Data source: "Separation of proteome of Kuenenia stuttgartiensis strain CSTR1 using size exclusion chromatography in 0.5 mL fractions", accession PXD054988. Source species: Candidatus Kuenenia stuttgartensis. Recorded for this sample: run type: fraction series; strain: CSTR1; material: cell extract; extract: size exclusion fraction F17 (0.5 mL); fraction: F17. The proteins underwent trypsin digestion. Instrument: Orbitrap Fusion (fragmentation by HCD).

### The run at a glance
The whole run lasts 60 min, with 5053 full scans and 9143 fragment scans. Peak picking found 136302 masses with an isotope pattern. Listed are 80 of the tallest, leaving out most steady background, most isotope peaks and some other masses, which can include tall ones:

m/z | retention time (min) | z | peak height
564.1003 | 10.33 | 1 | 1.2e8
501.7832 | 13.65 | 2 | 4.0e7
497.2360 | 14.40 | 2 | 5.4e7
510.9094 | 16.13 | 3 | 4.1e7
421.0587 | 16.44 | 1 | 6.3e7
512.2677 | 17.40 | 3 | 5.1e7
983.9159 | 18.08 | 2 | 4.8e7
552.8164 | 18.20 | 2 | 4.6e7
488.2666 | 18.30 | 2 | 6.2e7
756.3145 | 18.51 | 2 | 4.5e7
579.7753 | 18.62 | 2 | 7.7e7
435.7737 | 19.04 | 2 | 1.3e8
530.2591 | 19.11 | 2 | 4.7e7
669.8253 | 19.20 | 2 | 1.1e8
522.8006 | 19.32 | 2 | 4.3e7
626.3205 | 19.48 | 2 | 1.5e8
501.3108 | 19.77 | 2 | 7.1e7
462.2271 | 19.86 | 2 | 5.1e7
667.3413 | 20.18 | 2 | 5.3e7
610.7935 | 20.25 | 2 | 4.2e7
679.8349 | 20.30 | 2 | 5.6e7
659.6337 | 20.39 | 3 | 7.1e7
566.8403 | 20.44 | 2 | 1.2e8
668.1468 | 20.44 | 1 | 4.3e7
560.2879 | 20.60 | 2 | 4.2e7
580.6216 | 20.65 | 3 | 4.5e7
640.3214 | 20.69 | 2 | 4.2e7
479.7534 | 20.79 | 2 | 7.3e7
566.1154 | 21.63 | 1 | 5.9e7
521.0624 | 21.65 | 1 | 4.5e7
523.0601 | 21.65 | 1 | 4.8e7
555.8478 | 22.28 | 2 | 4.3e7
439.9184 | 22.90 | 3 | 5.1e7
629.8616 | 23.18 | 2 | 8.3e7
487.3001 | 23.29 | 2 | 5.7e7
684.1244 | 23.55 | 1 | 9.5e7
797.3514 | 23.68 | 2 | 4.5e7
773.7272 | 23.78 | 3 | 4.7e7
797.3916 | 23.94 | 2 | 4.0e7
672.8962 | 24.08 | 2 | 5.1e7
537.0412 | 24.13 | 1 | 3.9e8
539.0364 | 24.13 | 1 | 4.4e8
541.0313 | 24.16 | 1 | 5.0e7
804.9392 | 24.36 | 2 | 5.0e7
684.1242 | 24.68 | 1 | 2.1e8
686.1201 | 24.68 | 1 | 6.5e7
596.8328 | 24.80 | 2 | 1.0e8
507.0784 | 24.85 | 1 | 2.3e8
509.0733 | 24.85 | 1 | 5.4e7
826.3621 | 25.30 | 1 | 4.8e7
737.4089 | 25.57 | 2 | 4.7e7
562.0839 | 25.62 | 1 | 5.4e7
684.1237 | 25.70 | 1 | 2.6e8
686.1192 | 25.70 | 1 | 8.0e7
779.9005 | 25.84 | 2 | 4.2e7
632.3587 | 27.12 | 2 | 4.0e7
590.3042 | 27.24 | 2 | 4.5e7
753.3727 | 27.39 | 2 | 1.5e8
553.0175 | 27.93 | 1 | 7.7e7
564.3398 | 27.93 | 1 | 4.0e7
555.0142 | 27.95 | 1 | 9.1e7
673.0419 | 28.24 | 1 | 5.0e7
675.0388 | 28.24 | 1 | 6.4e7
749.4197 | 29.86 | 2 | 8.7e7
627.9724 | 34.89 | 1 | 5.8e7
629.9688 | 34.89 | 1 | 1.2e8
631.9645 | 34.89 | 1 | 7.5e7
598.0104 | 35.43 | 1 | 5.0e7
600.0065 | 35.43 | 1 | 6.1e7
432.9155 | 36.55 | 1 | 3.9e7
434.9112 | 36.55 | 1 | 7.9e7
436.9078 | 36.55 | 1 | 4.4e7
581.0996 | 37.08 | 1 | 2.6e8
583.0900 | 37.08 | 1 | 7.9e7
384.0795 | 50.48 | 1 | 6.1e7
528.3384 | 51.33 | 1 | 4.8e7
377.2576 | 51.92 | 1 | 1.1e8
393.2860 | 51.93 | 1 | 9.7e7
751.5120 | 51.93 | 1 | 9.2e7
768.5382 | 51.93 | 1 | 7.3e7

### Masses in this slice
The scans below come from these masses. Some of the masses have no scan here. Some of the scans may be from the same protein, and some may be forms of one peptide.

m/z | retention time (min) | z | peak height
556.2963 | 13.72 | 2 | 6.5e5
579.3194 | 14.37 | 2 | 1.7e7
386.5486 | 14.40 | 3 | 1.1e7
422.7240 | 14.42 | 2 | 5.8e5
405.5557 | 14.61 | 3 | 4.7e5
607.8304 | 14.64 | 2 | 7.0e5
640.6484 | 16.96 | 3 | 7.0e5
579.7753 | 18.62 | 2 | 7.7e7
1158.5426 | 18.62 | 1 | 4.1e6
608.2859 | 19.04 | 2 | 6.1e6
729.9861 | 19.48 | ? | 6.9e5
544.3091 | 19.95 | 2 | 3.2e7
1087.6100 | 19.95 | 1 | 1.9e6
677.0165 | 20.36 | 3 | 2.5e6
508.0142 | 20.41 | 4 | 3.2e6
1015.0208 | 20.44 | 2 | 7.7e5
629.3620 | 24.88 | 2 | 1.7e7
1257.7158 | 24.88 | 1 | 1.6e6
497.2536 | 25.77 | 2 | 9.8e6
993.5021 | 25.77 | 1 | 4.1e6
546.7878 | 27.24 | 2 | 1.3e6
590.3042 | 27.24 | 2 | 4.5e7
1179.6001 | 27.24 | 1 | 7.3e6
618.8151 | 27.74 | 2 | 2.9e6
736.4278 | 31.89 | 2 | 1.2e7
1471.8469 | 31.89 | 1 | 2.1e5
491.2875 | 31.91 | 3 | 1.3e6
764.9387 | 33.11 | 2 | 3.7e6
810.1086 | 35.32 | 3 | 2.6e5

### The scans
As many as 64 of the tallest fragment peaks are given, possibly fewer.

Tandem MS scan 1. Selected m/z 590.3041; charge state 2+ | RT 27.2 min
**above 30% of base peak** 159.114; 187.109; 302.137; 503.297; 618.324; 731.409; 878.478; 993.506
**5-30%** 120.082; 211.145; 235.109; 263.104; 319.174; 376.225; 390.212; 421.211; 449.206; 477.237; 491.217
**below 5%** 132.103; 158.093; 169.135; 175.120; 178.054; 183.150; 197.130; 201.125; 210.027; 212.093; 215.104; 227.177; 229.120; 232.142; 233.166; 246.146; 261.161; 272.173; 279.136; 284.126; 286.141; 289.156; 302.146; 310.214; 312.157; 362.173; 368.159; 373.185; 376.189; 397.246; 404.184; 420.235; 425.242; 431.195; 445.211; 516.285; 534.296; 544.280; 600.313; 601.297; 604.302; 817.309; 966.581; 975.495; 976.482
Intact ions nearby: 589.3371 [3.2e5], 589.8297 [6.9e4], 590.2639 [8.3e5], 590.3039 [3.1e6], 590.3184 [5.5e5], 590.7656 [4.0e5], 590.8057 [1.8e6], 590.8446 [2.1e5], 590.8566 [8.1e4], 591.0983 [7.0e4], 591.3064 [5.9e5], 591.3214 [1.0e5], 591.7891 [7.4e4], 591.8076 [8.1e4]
Identified fragments:
175.120,y1 +R
232.142,y2 +G
319.174,y3 +S
390.212,y4 +A
503.297,y5 +I
618.324,y6 +D
731.409,y7 +I
878.478,y8 +F
993.506,y9 +D
187.109,b2 +SV
302.137,b3 +D
449.206,b4 +F
158.093,y1-NH3
302.146,y3-NH3
373.185,y4-NH3
600.313,y6-H2O
601.297,y6-NH3
975.495,y9-H2O
976.482,y9-NH3
284.126,b3-H2O
431.195,b4-H2O
544.280,b5-H2O
159.114,a2
421.211,a4
201.125,internal ID-CO
215.104,internal VD
229.120,internal ID
233.166,internal FI-CO
235.109,internal DF-CO
261.161,internal FI
263.104,internal DF
362.173,internal VDF
376.189,internal DFI
491.217,internal DFID
120.082,Imm-F
Suggested sequence: SVDFIDIASGR (0.99)

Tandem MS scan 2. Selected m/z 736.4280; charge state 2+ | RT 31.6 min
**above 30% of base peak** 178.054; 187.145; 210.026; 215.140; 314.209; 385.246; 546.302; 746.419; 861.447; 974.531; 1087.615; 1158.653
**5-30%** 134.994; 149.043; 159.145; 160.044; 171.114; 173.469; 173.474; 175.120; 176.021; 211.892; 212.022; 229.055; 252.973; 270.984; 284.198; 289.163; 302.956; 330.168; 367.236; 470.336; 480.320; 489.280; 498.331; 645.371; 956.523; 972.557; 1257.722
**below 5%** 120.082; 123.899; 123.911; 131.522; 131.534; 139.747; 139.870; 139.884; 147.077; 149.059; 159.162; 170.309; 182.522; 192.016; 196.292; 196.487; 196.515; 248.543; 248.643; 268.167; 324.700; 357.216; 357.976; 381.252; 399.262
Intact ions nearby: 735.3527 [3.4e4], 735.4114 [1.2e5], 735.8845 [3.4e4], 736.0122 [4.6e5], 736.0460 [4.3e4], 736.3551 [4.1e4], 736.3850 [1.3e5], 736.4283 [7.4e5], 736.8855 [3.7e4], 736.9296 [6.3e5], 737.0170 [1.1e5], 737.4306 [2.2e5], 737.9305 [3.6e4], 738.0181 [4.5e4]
Identified fragments:
175.120,y1 +R
289.163,y2 +N
489.280,y4 +SI
546.302,y5 +G
645.371,y6 +V
746.419,y7 +T
861.447,y8 +D
974.531,y9 +L
1087.615,y10 +I
1158.653,y11 +A
1257.722,y12 +V
215.140,b2 +TL
314.209,b3 +V
385.246,b4 +A
498.331,b5 +I
956.523,y9-H2O
367.236,b4-H2O
480.320,b5-H2O
187.145,a2
470.336,a5
171.114,internal VA
284.198,internal LVA
330.168,internal LDT
357.216,internal VGSI
Suggested sequence: TLVAILDTVGSINR (0.99)

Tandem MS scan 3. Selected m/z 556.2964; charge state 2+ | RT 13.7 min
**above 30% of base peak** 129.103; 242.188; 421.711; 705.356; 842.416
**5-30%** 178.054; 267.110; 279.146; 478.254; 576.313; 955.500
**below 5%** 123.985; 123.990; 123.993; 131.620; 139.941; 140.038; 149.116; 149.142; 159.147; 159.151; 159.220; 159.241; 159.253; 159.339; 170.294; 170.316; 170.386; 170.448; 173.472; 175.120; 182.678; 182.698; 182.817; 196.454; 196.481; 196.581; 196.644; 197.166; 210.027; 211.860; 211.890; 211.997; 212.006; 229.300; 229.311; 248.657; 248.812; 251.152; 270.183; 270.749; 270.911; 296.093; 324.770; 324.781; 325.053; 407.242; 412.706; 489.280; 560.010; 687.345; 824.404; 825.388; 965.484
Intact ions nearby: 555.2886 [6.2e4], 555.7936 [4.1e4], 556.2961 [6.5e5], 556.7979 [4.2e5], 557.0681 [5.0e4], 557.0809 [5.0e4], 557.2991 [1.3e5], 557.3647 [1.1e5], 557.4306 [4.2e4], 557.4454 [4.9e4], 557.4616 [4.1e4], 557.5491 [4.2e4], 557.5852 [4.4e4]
Identified fragments:
175.120,y1 +R
489.280,y4 +SNL
576.313,y5 +S
705.356,y6 +E
842.416,y7 +H
421.711,y7++
955.500,y8 +I
478.254,y8++
270.183,b2 +(+57.02)-VI
407.242,b3 +H
687.345,y6-H2O
825.388,y7-NH3
129.103,a1
242.188,a2
251.152,internal IH
267.110,internal HE
Suggested sequence: (+57.02)-VIHESSNLR (0.80)

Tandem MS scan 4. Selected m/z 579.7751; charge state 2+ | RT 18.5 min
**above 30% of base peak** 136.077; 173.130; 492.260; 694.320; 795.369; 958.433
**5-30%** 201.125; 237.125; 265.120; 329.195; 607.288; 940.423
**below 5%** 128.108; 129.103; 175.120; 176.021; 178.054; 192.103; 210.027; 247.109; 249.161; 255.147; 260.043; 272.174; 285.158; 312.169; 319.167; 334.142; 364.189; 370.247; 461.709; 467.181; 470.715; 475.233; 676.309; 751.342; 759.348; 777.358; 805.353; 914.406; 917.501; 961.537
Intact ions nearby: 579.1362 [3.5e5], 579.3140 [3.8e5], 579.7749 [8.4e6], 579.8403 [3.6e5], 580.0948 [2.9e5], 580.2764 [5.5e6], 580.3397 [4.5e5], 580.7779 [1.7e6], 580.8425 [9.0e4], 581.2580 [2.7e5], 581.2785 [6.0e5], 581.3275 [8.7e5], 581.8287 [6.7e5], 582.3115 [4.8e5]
Identified fragments:
175.120,y1 +R
272.174,y2 +P
329.195,y3 +G
492.260,y4 +Y
607.288,y5 +D
694.320,y6 +S
795.369,y7 +T
958.433,y8 +Y
201.125,b2 +SI
364.189,b3 +Y
255.147,y2-NH3
312.169,y3-NH3
475.233,y4-NH3
676.309,y6-H2O
777.358,y7-H2O
940.423,y8-H2O
470.715,y8-H2O++
173.130,a2
237.125,internal YT-CO
247.109,internal YT-H2O
265.120,internal YT
467.181,internal YTSD
136.077,Imm-Y
Suggested sequence: SIYTSDYGPR (0.99)

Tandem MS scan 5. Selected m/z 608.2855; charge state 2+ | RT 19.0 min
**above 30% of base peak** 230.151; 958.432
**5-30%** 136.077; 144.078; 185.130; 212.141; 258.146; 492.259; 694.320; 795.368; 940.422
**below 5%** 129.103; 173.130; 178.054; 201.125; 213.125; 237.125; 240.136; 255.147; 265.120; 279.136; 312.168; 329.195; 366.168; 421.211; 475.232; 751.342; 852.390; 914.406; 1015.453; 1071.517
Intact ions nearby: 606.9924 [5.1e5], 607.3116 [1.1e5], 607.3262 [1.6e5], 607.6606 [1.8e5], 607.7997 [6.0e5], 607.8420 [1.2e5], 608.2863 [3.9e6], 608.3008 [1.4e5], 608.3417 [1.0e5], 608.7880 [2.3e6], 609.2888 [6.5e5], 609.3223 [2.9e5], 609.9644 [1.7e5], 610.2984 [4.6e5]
Against scan 4, this peptide measures about 57.02 Da heavier. Shared peaks include scan 4's y3, y4, y6, y7 and y8. Moved by the same mass: scan 4's b2 to 258.146, b3 to 421.211.
Identified fragments:
329.195,y3 +GPR
492.259,y4 +Y
694.320,y6 +SD
795.368,y7 +T
958.432,y8 +Y
1071.517,y9 +I
258.146,b2 +(+57.02)-SI
421.211,b3 +Y
255.147,y2-NH3
312.168,y3-NH3
475.232,y4-NH3
940.422,y8-H2O
240.136,b2-H2O
230.151,a2
237.125,internal YT-CO
265.120,internal YT
136.077,Imm-Y
Suggested sequence: (+57.02)-SIYTSDYGPR (0.80)

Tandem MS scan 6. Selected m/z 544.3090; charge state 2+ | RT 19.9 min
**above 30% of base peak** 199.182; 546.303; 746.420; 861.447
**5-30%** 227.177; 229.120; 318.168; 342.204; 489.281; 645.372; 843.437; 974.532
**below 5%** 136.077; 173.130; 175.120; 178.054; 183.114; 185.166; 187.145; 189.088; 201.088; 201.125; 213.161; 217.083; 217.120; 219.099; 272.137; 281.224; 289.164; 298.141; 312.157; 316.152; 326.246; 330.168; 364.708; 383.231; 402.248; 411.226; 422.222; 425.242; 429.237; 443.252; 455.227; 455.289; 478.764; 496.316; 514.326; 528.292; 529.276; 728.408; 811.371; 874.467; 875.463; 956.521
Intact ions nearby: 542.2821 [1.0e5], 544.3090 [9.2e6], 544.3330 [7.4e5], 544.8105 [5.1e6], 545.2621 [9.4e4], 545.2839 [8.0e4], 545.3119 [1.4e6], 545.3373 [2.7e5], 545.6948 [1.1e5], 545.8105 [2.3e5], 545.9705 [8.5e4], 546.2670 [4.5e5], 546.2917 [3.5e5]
Compared with scan 2, this peptide measures about 384.24 Da lighter. Shared peaks include that scan's y1, y2, y4, y5, y6, y7, y8 and y9.
Identified fragments:
175.120,y1 +R
289.164,y2 +N
402.248,y3 +I
489.281,y4 +S
546.303,y5 +G
645.372,y6 +V
746.420,y7 +T
861.447,y8 +D
974.532,y9 +L
227.177,b2 +IL
342.204,b3 +D
443.252,b4 +T
272.137,y2-NH3
528.292,y5-H2O
529.276,y5-NH3
728.408,y7-H2O
364.708,y7-H2O++
843.437,y8-H2O
422.222,y8-H2O++
956.521,y9-H2O
478.764,y9-H2O++
425.242,b4-H2O
199.182,a2
173.130,internal TV-CO
183.114,internal TV-H2O
189.088,internal DT-CO
201.125,internal TV
217.083,internal DT
229.120,internal LD
298.141,internal DTV-H2O
312.157,internal LDT-H2O
316.152,internal DTV
330.168,internal LDT
429.237,internal LDTV
Suggested sequence: ILDTVGSINR (0.99)

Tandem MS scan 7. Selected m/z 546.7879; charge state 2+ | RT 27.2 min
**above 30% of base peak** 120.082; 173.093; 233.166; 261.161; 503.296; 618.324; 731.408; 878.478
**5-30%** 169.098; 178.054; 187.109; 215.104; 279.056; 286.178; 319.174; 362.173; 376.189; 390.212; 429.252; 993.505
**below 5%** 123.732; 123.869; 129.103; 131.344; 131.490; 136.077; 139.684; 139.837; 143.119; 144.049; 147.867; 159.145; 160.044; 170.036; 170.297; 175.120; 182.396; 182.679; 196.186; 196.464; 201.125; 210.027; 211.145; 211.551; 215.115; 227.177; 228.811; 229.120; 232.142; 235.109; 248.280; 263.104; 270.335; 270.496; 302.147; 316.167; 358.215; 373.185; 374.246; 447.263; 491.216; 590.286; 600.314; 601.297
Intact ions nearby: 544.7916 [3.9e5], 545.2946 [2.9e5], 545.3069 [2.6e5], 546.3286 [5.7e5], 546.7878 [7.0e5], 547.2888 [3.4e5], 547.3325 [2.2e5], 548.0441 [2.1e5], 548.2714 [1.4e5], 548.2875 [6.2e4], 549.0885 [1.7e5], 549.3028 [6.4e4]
Relative to scan 1, this peptide measures about 87.03 Da lighter. The two peak together, so the shorter may have broken off the longer in the ion source. Shared peaks include scan 1's y2, y3, y4, y5, y6, y7, y8 and y9. Moved by the same mass: scan 1's b3 to 215.104 (b2 here), b4 to 362.173 (b3 here).
Identified fragments:
175.120,y1 +R
232.142,y2 +G
319.174,y3 +S
390.212,y4 +A
503.296,y5 +I
618.324,y6 +D
731.408,y7 +I
878.478,y8 +F
993.505,y9 +D
215.104,b2 +VD
362.173,b3 +F
590.286,b5 +ID
215.115,y2-NH3
302.147,y3-NH3
373.185,y4-NH3
600.314,y6-H2O
601.297,y6-NH3
187.109,a2
201.125,internal ID-CO
229.120,internal ID
233.166,internal FI-CO
235.109,internal DF-CO
261.161,internal FI
263.104,internal DF
376.189,internal DFI
491.216,internal DFID
120.082,Imm-F
Suggested sequence: VDFIDIASGR (0.99)

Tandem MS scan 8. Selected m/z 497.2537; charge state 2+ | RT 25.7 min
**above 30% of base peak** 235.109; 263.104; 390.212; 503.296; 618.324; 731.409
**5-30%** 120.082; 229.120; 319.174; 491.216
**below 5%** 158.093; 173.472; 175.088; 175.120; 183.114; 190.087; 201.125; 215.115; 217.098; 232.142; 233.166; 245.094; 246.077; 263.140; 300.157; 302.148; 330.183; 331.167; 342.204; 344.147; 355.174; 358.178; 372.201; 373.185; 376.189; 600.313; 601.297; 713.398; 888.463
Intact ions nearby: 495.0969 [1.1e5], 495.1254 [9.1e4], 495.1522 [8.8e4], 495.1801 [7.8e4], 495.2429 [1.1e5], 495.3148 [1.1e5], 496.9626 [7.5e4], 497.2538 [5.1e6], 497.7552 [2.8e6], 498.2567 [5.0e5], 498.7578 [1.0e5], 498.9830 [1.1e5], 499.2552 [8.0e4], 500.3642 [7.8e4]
Relative to scan 7, this peptide measures about 99.07 Da lighter. Recurring here: scan 7's y1, y2, y3, y4, y5, y6 and y7. Shifted by that mass: that scan's b3 to 263.104 (b2 here), b5 to 491.216 (b4 here).
Identified fragments:
175.120,y1 +R
232.142,y2 +G
319.174,y3 +S
390.212,y4 +A
503.296,y5 +I
618.324,y6 +D
731.409,y7 +I
263.104,b2 +DF
376.189,b3 +I
491.216,b4 +D
158.093,y1-NH3
215.115,y2-NH3
302.148,y3-NH3
372.201,y4-H2O
373.185,y4-NH3
600.313,y6-H2O
601.297,y6-NH3
713.398,y7-H2O
245.094,b2-H2O
358.178,b3-H2O
235.109,a2
201.125,internal ID-CO
229.120,internal ID
300.157,internal DIA
342.204,internal IDI
120.082,Imm-F
Suggested sequence: DFIDIASGR (0.99)

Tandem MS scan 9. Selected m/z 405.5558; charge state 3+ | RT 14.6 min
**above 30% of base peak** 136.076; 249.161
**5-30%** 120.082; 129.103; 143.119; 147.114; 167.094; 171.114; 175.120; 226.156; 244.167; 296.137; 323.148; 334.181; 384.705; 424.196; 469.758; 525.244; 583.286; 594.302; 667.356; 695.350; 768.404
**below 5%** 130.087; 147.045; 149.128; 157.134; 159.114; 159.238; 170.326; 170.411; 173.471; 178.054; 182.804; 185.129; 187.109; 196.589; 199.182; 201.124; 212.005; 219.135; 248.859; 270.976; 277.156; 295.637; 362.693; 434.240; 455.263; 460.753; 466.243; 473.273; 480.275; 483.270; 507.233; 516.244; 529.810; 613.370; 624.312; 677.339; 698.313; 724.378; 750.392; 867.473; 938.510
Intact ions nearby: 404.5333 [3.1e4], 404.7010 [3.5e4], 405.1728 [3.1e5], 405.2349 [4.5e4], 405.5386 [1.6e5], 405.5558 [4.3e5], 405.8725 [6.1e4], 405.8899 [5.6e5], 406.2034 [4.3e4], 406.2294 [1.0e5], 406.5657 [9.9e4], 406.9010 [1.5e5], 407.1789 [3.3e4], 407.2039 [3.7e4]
Identified fragments:
147.114,y1 +K
244.167,y2 +P
473.273,y4 +QT
667.356,y5 +H(+57.02)
334.181,y5++
768.404,y6 +T
384.705,y6++
867.473,y7 +V
434.240,y7++
938.510,y8 +A
469.758,y8++
277.156,b2 +YI
129.103,y1-H2O
130.087,y1-NH3
226.156,y2-H2O
455.263,y4-H2O
750.392,y6-H2O
460.753,y8-H2O++
724.378,b6-H2O
362.693,b6-H2O++
249.161,a2
143.119,internal AV-CO
157.134,internal IA-CO
171.114,internal AV
185.129,internal IA
201.124,internal VT
296.137,internal TH(+57.02)
323.148,internal H(+57.02)Q
424.196,internal TH(+57.02)Q
466.243,internal AVTH(+57.02)
525.244,internal TH(+57.02)QT
136.076,Imm-Y
Suggested sequence: YIAVTH(+57.02)QTPK (0.90)

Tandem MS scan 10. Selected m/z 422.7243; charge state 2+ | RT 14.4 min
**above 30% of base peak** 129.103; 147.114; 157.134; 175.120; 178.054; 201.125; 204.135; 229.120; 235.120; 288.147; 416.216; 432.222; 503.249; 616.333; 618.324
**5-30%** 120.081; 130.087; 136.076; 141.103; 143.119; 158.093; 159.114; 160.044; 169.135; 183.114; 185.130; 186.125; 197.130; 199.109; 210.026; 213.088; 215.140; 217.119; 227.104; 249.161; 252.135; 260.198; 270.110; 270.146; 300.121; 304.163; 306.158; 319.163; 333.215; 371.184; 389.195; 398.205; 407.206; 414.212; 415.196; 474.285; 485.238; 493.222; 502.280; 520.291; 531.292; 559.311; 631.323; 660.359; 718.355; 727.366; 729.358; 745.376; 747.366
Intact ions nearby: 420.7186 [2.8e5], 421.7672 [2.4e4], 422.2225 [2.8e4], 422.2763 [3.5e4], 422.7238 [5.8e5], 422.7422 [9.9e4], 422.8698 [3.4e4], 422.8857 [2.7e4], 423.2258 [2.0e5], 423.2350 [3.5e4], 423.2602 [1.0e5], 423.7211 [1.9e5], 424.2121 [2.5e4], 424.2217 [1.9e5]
Identified fragments:
147.114,y1 +K
204.135,y2 +G
319.163,y3 +D
416.216,y4 +P
503.249,y5 +S
616.333,y6 +I
745.376,y7 +E
229.120,b2 +VE
129.103,y1-H2O
130.087,y1-NH3
186.125,y2-H2O
398.205,y4-H2O
485.238,y5-H2O
727.366,y7-H2O
201.125,a2
414.212,p-NH3++
270.110,internal PDG
300.121,internal SPD
Suggested sequence: VEISPDGK (0.99)

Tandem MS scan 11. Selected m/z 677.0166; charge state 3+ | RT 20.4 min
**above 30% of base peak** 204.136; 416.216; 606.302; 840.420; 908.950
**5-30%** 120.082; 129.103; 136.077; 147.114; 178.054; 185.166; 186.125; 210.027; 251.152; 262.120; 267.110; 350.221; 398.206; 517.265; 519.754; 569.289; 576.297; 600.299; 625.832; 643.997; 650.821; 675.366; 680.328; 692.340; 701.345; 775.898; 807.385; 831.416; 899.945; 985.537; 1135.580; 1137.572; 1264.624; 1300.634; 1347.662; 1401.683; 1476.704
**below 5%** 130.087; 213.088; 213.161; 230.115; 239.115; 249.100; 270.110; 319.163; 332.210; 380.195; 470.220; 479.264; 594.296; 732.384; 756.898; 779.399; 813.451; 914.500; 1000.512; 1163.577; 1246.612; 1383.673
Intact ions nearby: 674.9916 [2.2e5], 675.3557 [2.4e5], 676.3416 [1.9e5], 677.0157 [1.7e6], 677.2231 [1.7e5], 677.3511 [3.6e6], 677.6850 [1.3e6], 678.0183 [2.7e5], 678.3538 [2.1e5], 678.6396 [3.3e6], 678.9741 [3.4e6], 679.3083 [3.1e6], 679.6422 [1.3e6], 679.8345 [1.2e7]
Identified fragments:
147.114,y1 +K
204.136,y2 +G
319.163,y3 +D
416.216,y4 +P
517.265,y5 +T
680.328,y6 +Y
779.399,y7 +V
732.384,y13++
775.898,y14++ +S
840.420,y15++ +E
908.950,y16++ +H
606.302,y16+++
643.997,y17+++ +I
213.161,b2 +VI
350.221,b3 +H
479.264,b4 +E
576.297,b10++
625.832,b11++ +V
675.366,b12++ +V
756.898,b13++ +Y
129.103,y1-H2O
130.087,y1-NH3
186.125,y2-H2O
398.206,y4-H2O
831.416,y15-H2O++
899.945,y16-H2O++
332.210,b3-H2O
185.166,a2
213.088,internal PD
239.115,internal HE-CO
249.100,internal HE-H2O
251.152,internal IH
267.110,internal HE
270.110,internal PDG
380.195,internal IHE
136.077,Imm-Y
Suggested sequence: VIHESSNLRDVVYTPDGK (0.99)

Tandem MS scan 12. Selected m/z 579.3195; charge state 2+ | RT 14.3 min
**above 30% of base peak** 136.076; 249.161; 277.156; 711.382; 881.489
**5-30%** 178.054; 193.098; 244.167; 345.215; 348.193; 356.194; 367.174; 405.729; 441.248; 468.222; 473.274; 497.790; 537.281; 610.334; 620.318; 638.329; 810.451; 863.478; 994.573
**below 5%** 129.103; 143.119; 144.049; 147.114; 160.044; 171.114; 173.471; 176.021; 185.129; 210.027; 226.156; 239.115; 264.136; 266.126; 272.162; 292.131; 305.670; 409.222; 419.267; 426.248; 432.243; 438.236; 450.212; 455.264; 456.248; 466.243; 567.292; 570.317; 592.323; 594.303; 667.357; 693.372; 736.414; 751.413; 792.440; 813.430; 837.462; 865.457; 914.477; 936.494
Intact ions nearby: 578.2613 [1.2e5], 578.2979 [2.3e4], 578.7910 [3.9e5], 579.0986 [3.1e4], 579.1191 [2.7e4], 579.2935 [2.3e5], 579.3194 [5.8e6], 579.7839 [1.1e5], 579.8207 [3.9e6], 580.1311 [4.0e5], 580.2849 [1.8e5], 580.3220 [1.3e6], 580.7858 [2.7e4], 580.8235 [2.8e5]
Against scan 9, this peptide measures about 57.02 Da lighter. The peaks in common include scan 9's b2, y1, y2 and y4. Shifted by that mass, divided by the ion's charge: scan 9's y5 to 610.334, y5++ to 305.670, y6 to 711.382, y6++ to 356.194, y7 to 810.451.
Identified fragments:
147.114,y1 +K
244.167,y2 +P
345.215,y3 +T
473.274,y4 +Q
610.334,y5 +H
305.670,y5++
711.382,y6 +T
356.194,y6++
810.451,y7 +V
405.729,y7++
881.489,y8 +A
441.248,y8++
994.573,y9 +I
497.790,y9++
277.156,b2 +YI
348.193,b3 +A
813.430,b7
914.477,b8 +T
129.103,y1-H2O
226.156,y2-H2O
455.264,y4-H2O
456.248,y4-NH3
592.323,y5-H2O
693.372,y6-H2O
792.440,y7-H2O
863.478,y8-H2O
432.243,y8-H2O++
667.357,b6-H2O
249.161,a2
570.317,p-H2O++
143.119,internal AV-CO
171.114,internal AV
185.129,internal IA
239.115,internal TH
266.126,internal HQ
272.162,internal AVT
367.174,internal THQ
409.222,internal AVTH
466.243,internal VTHQ
468.222,internal THQT
136.076,Imm-Y
Suggested sequence: YIAVTHQTPK (0.99)

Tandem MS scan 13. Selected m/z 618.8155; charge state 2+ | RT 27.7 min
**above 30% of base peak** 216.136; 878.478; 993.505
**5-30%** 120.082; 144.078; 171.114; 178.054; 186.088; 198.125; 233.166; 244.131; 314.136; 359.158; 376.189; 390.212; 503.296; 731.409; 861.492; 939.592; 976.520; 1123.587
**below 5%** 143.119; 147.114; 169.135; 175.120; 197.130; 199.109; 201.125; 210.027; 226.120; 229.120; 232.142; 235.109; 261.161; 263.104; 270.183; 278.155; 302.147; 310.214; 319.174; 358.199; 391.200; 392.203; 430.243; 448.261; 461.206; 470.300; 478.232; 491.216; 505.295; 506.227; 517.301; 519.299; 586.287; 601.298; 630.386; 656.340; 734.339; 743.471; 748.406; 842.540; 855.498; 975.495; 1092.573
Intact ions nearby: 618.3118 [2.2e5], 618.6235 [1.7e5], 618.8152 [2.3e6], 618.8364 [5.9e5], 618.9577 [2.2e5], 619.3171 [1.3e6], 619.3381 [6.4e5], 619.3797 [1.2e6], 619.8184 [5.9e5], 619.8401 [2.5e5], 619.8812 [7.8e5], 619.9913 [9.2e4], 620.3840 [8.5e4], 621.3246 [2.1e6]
Relative to scan 1, the neutral mass is about 57.02 Da heavier. The peaks in common include that scan's y1, y2, y3, y4, y5, y7, y8 and y9. Shifted by that mass: scan 1's b2 to 244.131, b3 to 359.158, b4 to 506.227.
Identified fragments:
175.120,y1 +R
232.142,y2 +G
319.174,y3 +S
390.212,y4 +A
503.296,y5 +I
731.409,y7 +ID
878.478,y8 +F
993.505,y9 +D
1092.573,y10 +V
244.131,b2 +(+57.02)-SV
359.158,b3 +D
506.227,b4 +F
734.339,b6 +ID
302.147,y3-NH3
975.495,y9-H2O
226.120,b2-H2O
601.298,b5-H2O
216.136,a2
478.232,a4
201.125,internal ID-CO
229.120,internal ID
233.166,internal FI-CO
235.109,internal DF-CO
261.161,internal FI
263.104,internal DF
376.189,internal DFI
491.216,internal DFID
120.082,Imm-F
Suggested sequence: (+57.02)-SVDFIDIASGR (0.80)

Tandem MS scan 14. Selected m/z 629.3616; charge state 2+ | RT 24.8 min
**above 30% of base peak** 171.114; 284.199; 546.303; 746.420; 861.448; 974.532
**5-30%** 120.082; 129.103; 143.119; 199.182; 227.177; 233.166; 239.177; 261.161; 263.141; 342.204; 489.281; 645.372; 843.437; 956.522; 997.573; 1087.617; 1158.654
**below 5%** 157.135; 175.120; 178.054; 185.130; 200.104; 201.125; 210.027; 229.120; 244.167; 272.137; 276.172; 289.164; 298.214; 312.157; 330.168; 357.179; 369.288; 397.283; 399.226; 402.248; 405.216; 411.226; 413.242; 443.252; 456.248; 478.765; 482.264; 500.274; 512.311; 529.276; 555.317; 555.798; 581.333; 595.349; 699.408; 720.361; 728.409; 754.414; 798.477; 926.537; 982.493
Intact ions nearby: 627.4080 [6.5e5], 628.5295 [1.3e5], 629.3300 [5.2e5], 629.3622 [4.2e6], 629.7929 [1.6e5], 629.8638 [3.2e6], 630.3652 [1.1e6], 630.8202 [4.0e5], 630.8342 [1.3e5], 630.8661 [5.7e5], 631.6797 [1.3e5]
Against scan 6, this peptide measures about 170.11 Da heavier. The peaks in common include scan 6's y2, y3, y4, y5, y6, y7, y8 and y9. Shifted by that mass: that scan's b2 to 397.283 (b4 here), b3 to 512.311 (b5 here).
Identified fragments:
175.120,y1 +R
289.164,y2 +N
402.248,y3 +I
489.281,y4 +S
546.303,y5 +G
645.372,y6 +V
746.420,y7 +T
861.448,y8 +D
974.532,y9 +L
1087.617,y10 +I
1158.654,y11 +A
171.114,b2 +VA
284.199,b3 +I
397.283,b4 +L
512.311,b5 +D
272.137,y2-NH3
529.276,y5-NH3
728.409,y7-H2O
843.437,y8-H2O
956.522,y9-H2O
478.765,y9-H2O++
595.349,b6-H2O
143.119,a2
369.288,a4
157.135,internal AI-CO
185.130,internal AI
199.182,internal IL-CO
201.125,internal TV
227.177,internal IL
229.120,internal LD
298.214,internal AIL
312.157,internal LDT-H2O
330.168,internal LDT
342.204,internal ILD
413.242,internal AILD
443.252,internal ILDT
Suggested sequence: VAILDTVGSINR (0.99)

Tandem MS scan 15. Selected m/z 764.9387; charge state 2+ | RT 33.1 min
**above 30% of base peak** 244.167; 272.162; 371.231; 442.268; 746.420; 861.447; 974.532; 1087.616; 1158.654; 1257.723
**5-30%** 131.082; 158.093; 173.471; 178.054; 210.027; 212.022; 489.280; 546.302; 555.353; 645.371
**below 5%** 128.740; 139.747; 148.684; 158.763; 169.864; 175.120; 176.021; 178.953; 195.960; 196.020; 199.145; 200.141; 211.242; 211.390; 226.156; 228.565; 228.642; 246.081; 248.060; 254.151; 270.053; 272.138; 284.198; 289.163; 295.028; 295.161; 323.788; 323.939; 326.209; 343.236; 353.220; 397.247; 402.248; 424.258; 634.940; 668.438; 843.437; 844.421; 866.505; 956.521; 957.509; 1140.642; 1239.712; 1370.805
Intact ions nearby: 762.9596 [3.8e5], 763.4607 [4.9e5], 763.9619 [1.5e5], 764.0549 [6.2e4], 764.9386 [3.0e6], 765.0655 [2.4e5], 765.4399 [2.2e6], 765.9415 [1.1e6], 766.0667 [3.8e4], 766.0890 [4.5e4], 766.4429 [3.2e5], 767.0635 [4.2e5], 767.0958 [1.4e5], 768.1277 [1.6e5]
Compared with scan 2, the neutral mass is about 57.02 Da heavier. Shared peaks include that scan's y5, y6, y7, y8, y9, y10, y11 and y12. Moved by the same mass: scan 2's b2 to 272.162, b3 to 371.231, b4 to 442.268, b5 to 555.353.
Identified fragments:
175.120,y1 +R
289.163,y2 +N
402.248,y3 +I
489.280,y4 +S
546.302,y5 +G
645.371,y6 +V
746.420,y7 +T
861.447,y8 +D
974.532,y9 +L
1087.616,y10 +I
1158.654,y11 +A
1257.723,y12 +V
1370.805,y13 +L
272.162,b2 +(+57.02)-TL
371.231,b3 +V
442.268,b4 +A
555.353,b5 +I
668.438,b6 +L
158.093,y1-NH3
272.138,y2-NH3
843.437,y8-H2O
844.421,y8-NH3
956.521,y9-H2O
957.509,y9-NH3
1140.642,y11-H2O
1239.712,y12-H2O
254.151,b2-H2O
353.220,b3-H2O
424.258,b4-H2O
866.505,b8-H2O
131.082,a1
244.167,a2
343.236,a3
284.198,internal LVA
Suggested sequence: (+57.02)-TLVAILDTVGSINR (0.80)

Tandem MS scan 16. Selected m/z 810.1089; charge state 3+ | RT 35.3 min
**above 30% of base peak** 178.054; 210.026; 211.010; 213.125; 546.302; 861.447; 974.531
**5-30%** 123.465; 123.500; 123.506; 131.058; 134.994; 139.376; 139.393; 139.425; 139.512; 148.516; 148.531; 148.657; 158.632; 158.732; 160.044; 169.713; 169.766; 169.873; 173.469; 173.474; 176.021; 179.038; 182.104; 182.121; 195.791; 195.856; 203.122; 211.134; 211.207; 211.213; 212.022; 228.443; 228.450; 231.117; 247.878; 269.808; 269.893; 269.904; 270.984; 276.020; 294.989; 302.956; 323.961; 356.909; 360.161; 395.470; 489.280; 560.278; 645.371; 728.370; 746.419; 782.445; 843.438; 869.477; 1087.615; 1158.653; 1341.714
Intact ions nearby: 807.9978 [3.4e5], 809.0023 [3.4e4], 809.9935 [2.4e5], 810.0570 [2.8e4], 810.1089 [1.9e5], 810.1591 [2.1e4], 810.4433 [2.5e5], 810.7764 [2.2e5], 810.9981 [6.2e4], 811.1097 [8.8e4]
Relative to scan 2, this peptide measures about 956.46 Da heavier. Recurring here: that scan's y4, y5, y6, y7, y8, y9, y10 and y11. Shifted by that mass: that scan's b4 to 1341.714 (b13 here).
Identified fragments:
489.280,y4
546.302,y5 +G
645.371,y6 +V
746.419,y7 +T
861.447,y8 +D
974.531,y9 +L
1087.615,y10 +I
1158.653,y11 +A
231.117,b2 +MV
360.161,b3 +E
560.278,b5 +IS
1341.714,b13
843.438,y8-H2O
203.122,a2
Suggested sequence: MVEISPDGKTLVAILDTVGSINR (0.99)

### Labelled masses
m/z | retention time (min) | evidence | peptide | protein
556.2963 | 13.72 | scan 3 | (+57.02)-VIHESSNLR (uncertain) | kuste2859, if the peptide is right
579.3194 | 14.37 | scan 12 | YIAVTHQTPK | kuste2859
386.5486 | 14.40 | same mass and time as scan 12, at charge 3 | YIAVTHQTPK | kuste2859
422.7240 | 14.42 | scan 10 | VEISPDGK | kuste2859
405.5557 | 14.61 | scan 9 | YIAVTH(+57.02)QTPK | kuste2859
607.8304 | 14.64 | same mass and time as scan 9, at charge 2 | YIAVTH(+57.02)QTPK | kuste2859
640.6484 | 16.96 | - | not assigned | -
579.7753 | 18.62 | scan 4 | SIYTSDYGPR | kuste2859
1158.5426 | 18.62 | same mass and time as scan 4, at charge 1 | SIYTSDYGPR | kuste2859
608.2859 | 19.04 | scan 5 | (+57.02)-SIYTSDYGPR (uncertain) | kuste2859, if the peptide is right
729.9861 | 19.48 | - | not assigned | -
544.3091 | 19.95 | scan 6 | ILDTVGSINR | kuste2859
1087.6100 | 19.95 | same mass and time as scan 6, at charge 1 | ILDTVGSINR | kuste2859
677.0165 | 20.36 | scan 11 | VIHESSNLRDVVYTPDGK | kuste2859
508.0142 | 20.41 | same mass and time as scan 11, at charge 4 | VIHESSNLRDVVYTPDGK | kuste2859
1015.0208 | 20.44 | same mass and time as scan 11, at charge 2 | VIHESSNLRDVVYTPDGK | kuste2859
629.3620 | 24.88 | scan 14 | VAILDTVGSINR | kuste2859
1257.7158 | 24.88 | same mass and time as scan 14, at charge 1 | VAILDTVGSINR | kuste2859
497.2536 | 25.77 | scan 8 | DFIDIASGR | kuste2859
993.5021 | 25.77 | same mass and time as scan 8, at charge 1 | DFIDIASGR | kuste2859
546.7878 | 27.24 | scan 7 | VDFIDIASGR | kuste2859
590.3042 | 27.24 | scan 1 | SVDFIDIASGR | kuste2859
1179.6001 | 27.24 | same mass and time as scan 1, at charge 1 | SVDFIDIASGR | kuste2859
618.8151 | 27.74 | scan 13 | (+57.02)-SVDFIDIASGR (uncertain) | kuste2859, if the peptide is right
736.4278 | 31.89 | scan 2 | TLVAILDTVGSINR | kuste2859
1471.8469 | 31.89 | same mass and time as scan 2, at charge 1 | TLVAILDTVGSINR | kuste2859
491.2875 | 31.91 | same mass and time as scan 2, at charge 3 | TLVAILDTVGSINR | kuste2859
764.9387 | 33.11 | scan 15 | (+57.02)-TLVAILDTVGSINR (uncertain) | kuste2859, if the peptide is right
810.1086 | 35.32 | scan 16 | MVEISPDGKTLVAILDTVGSINR | kuste2859

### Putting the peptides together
- Scans 1, 2, 4, 6, 7, 8, 9, 10, 11, 12, 14 and 16: 11 peptides of Hydrazine synthase subunit beta (kuste2859, Q1Q0T4, Kuenenia stuttgartiensis). These scans cover residues 170-213 and 219-246 of its 386 residues. Scans 3, 5, 13 and 15 may belong here too.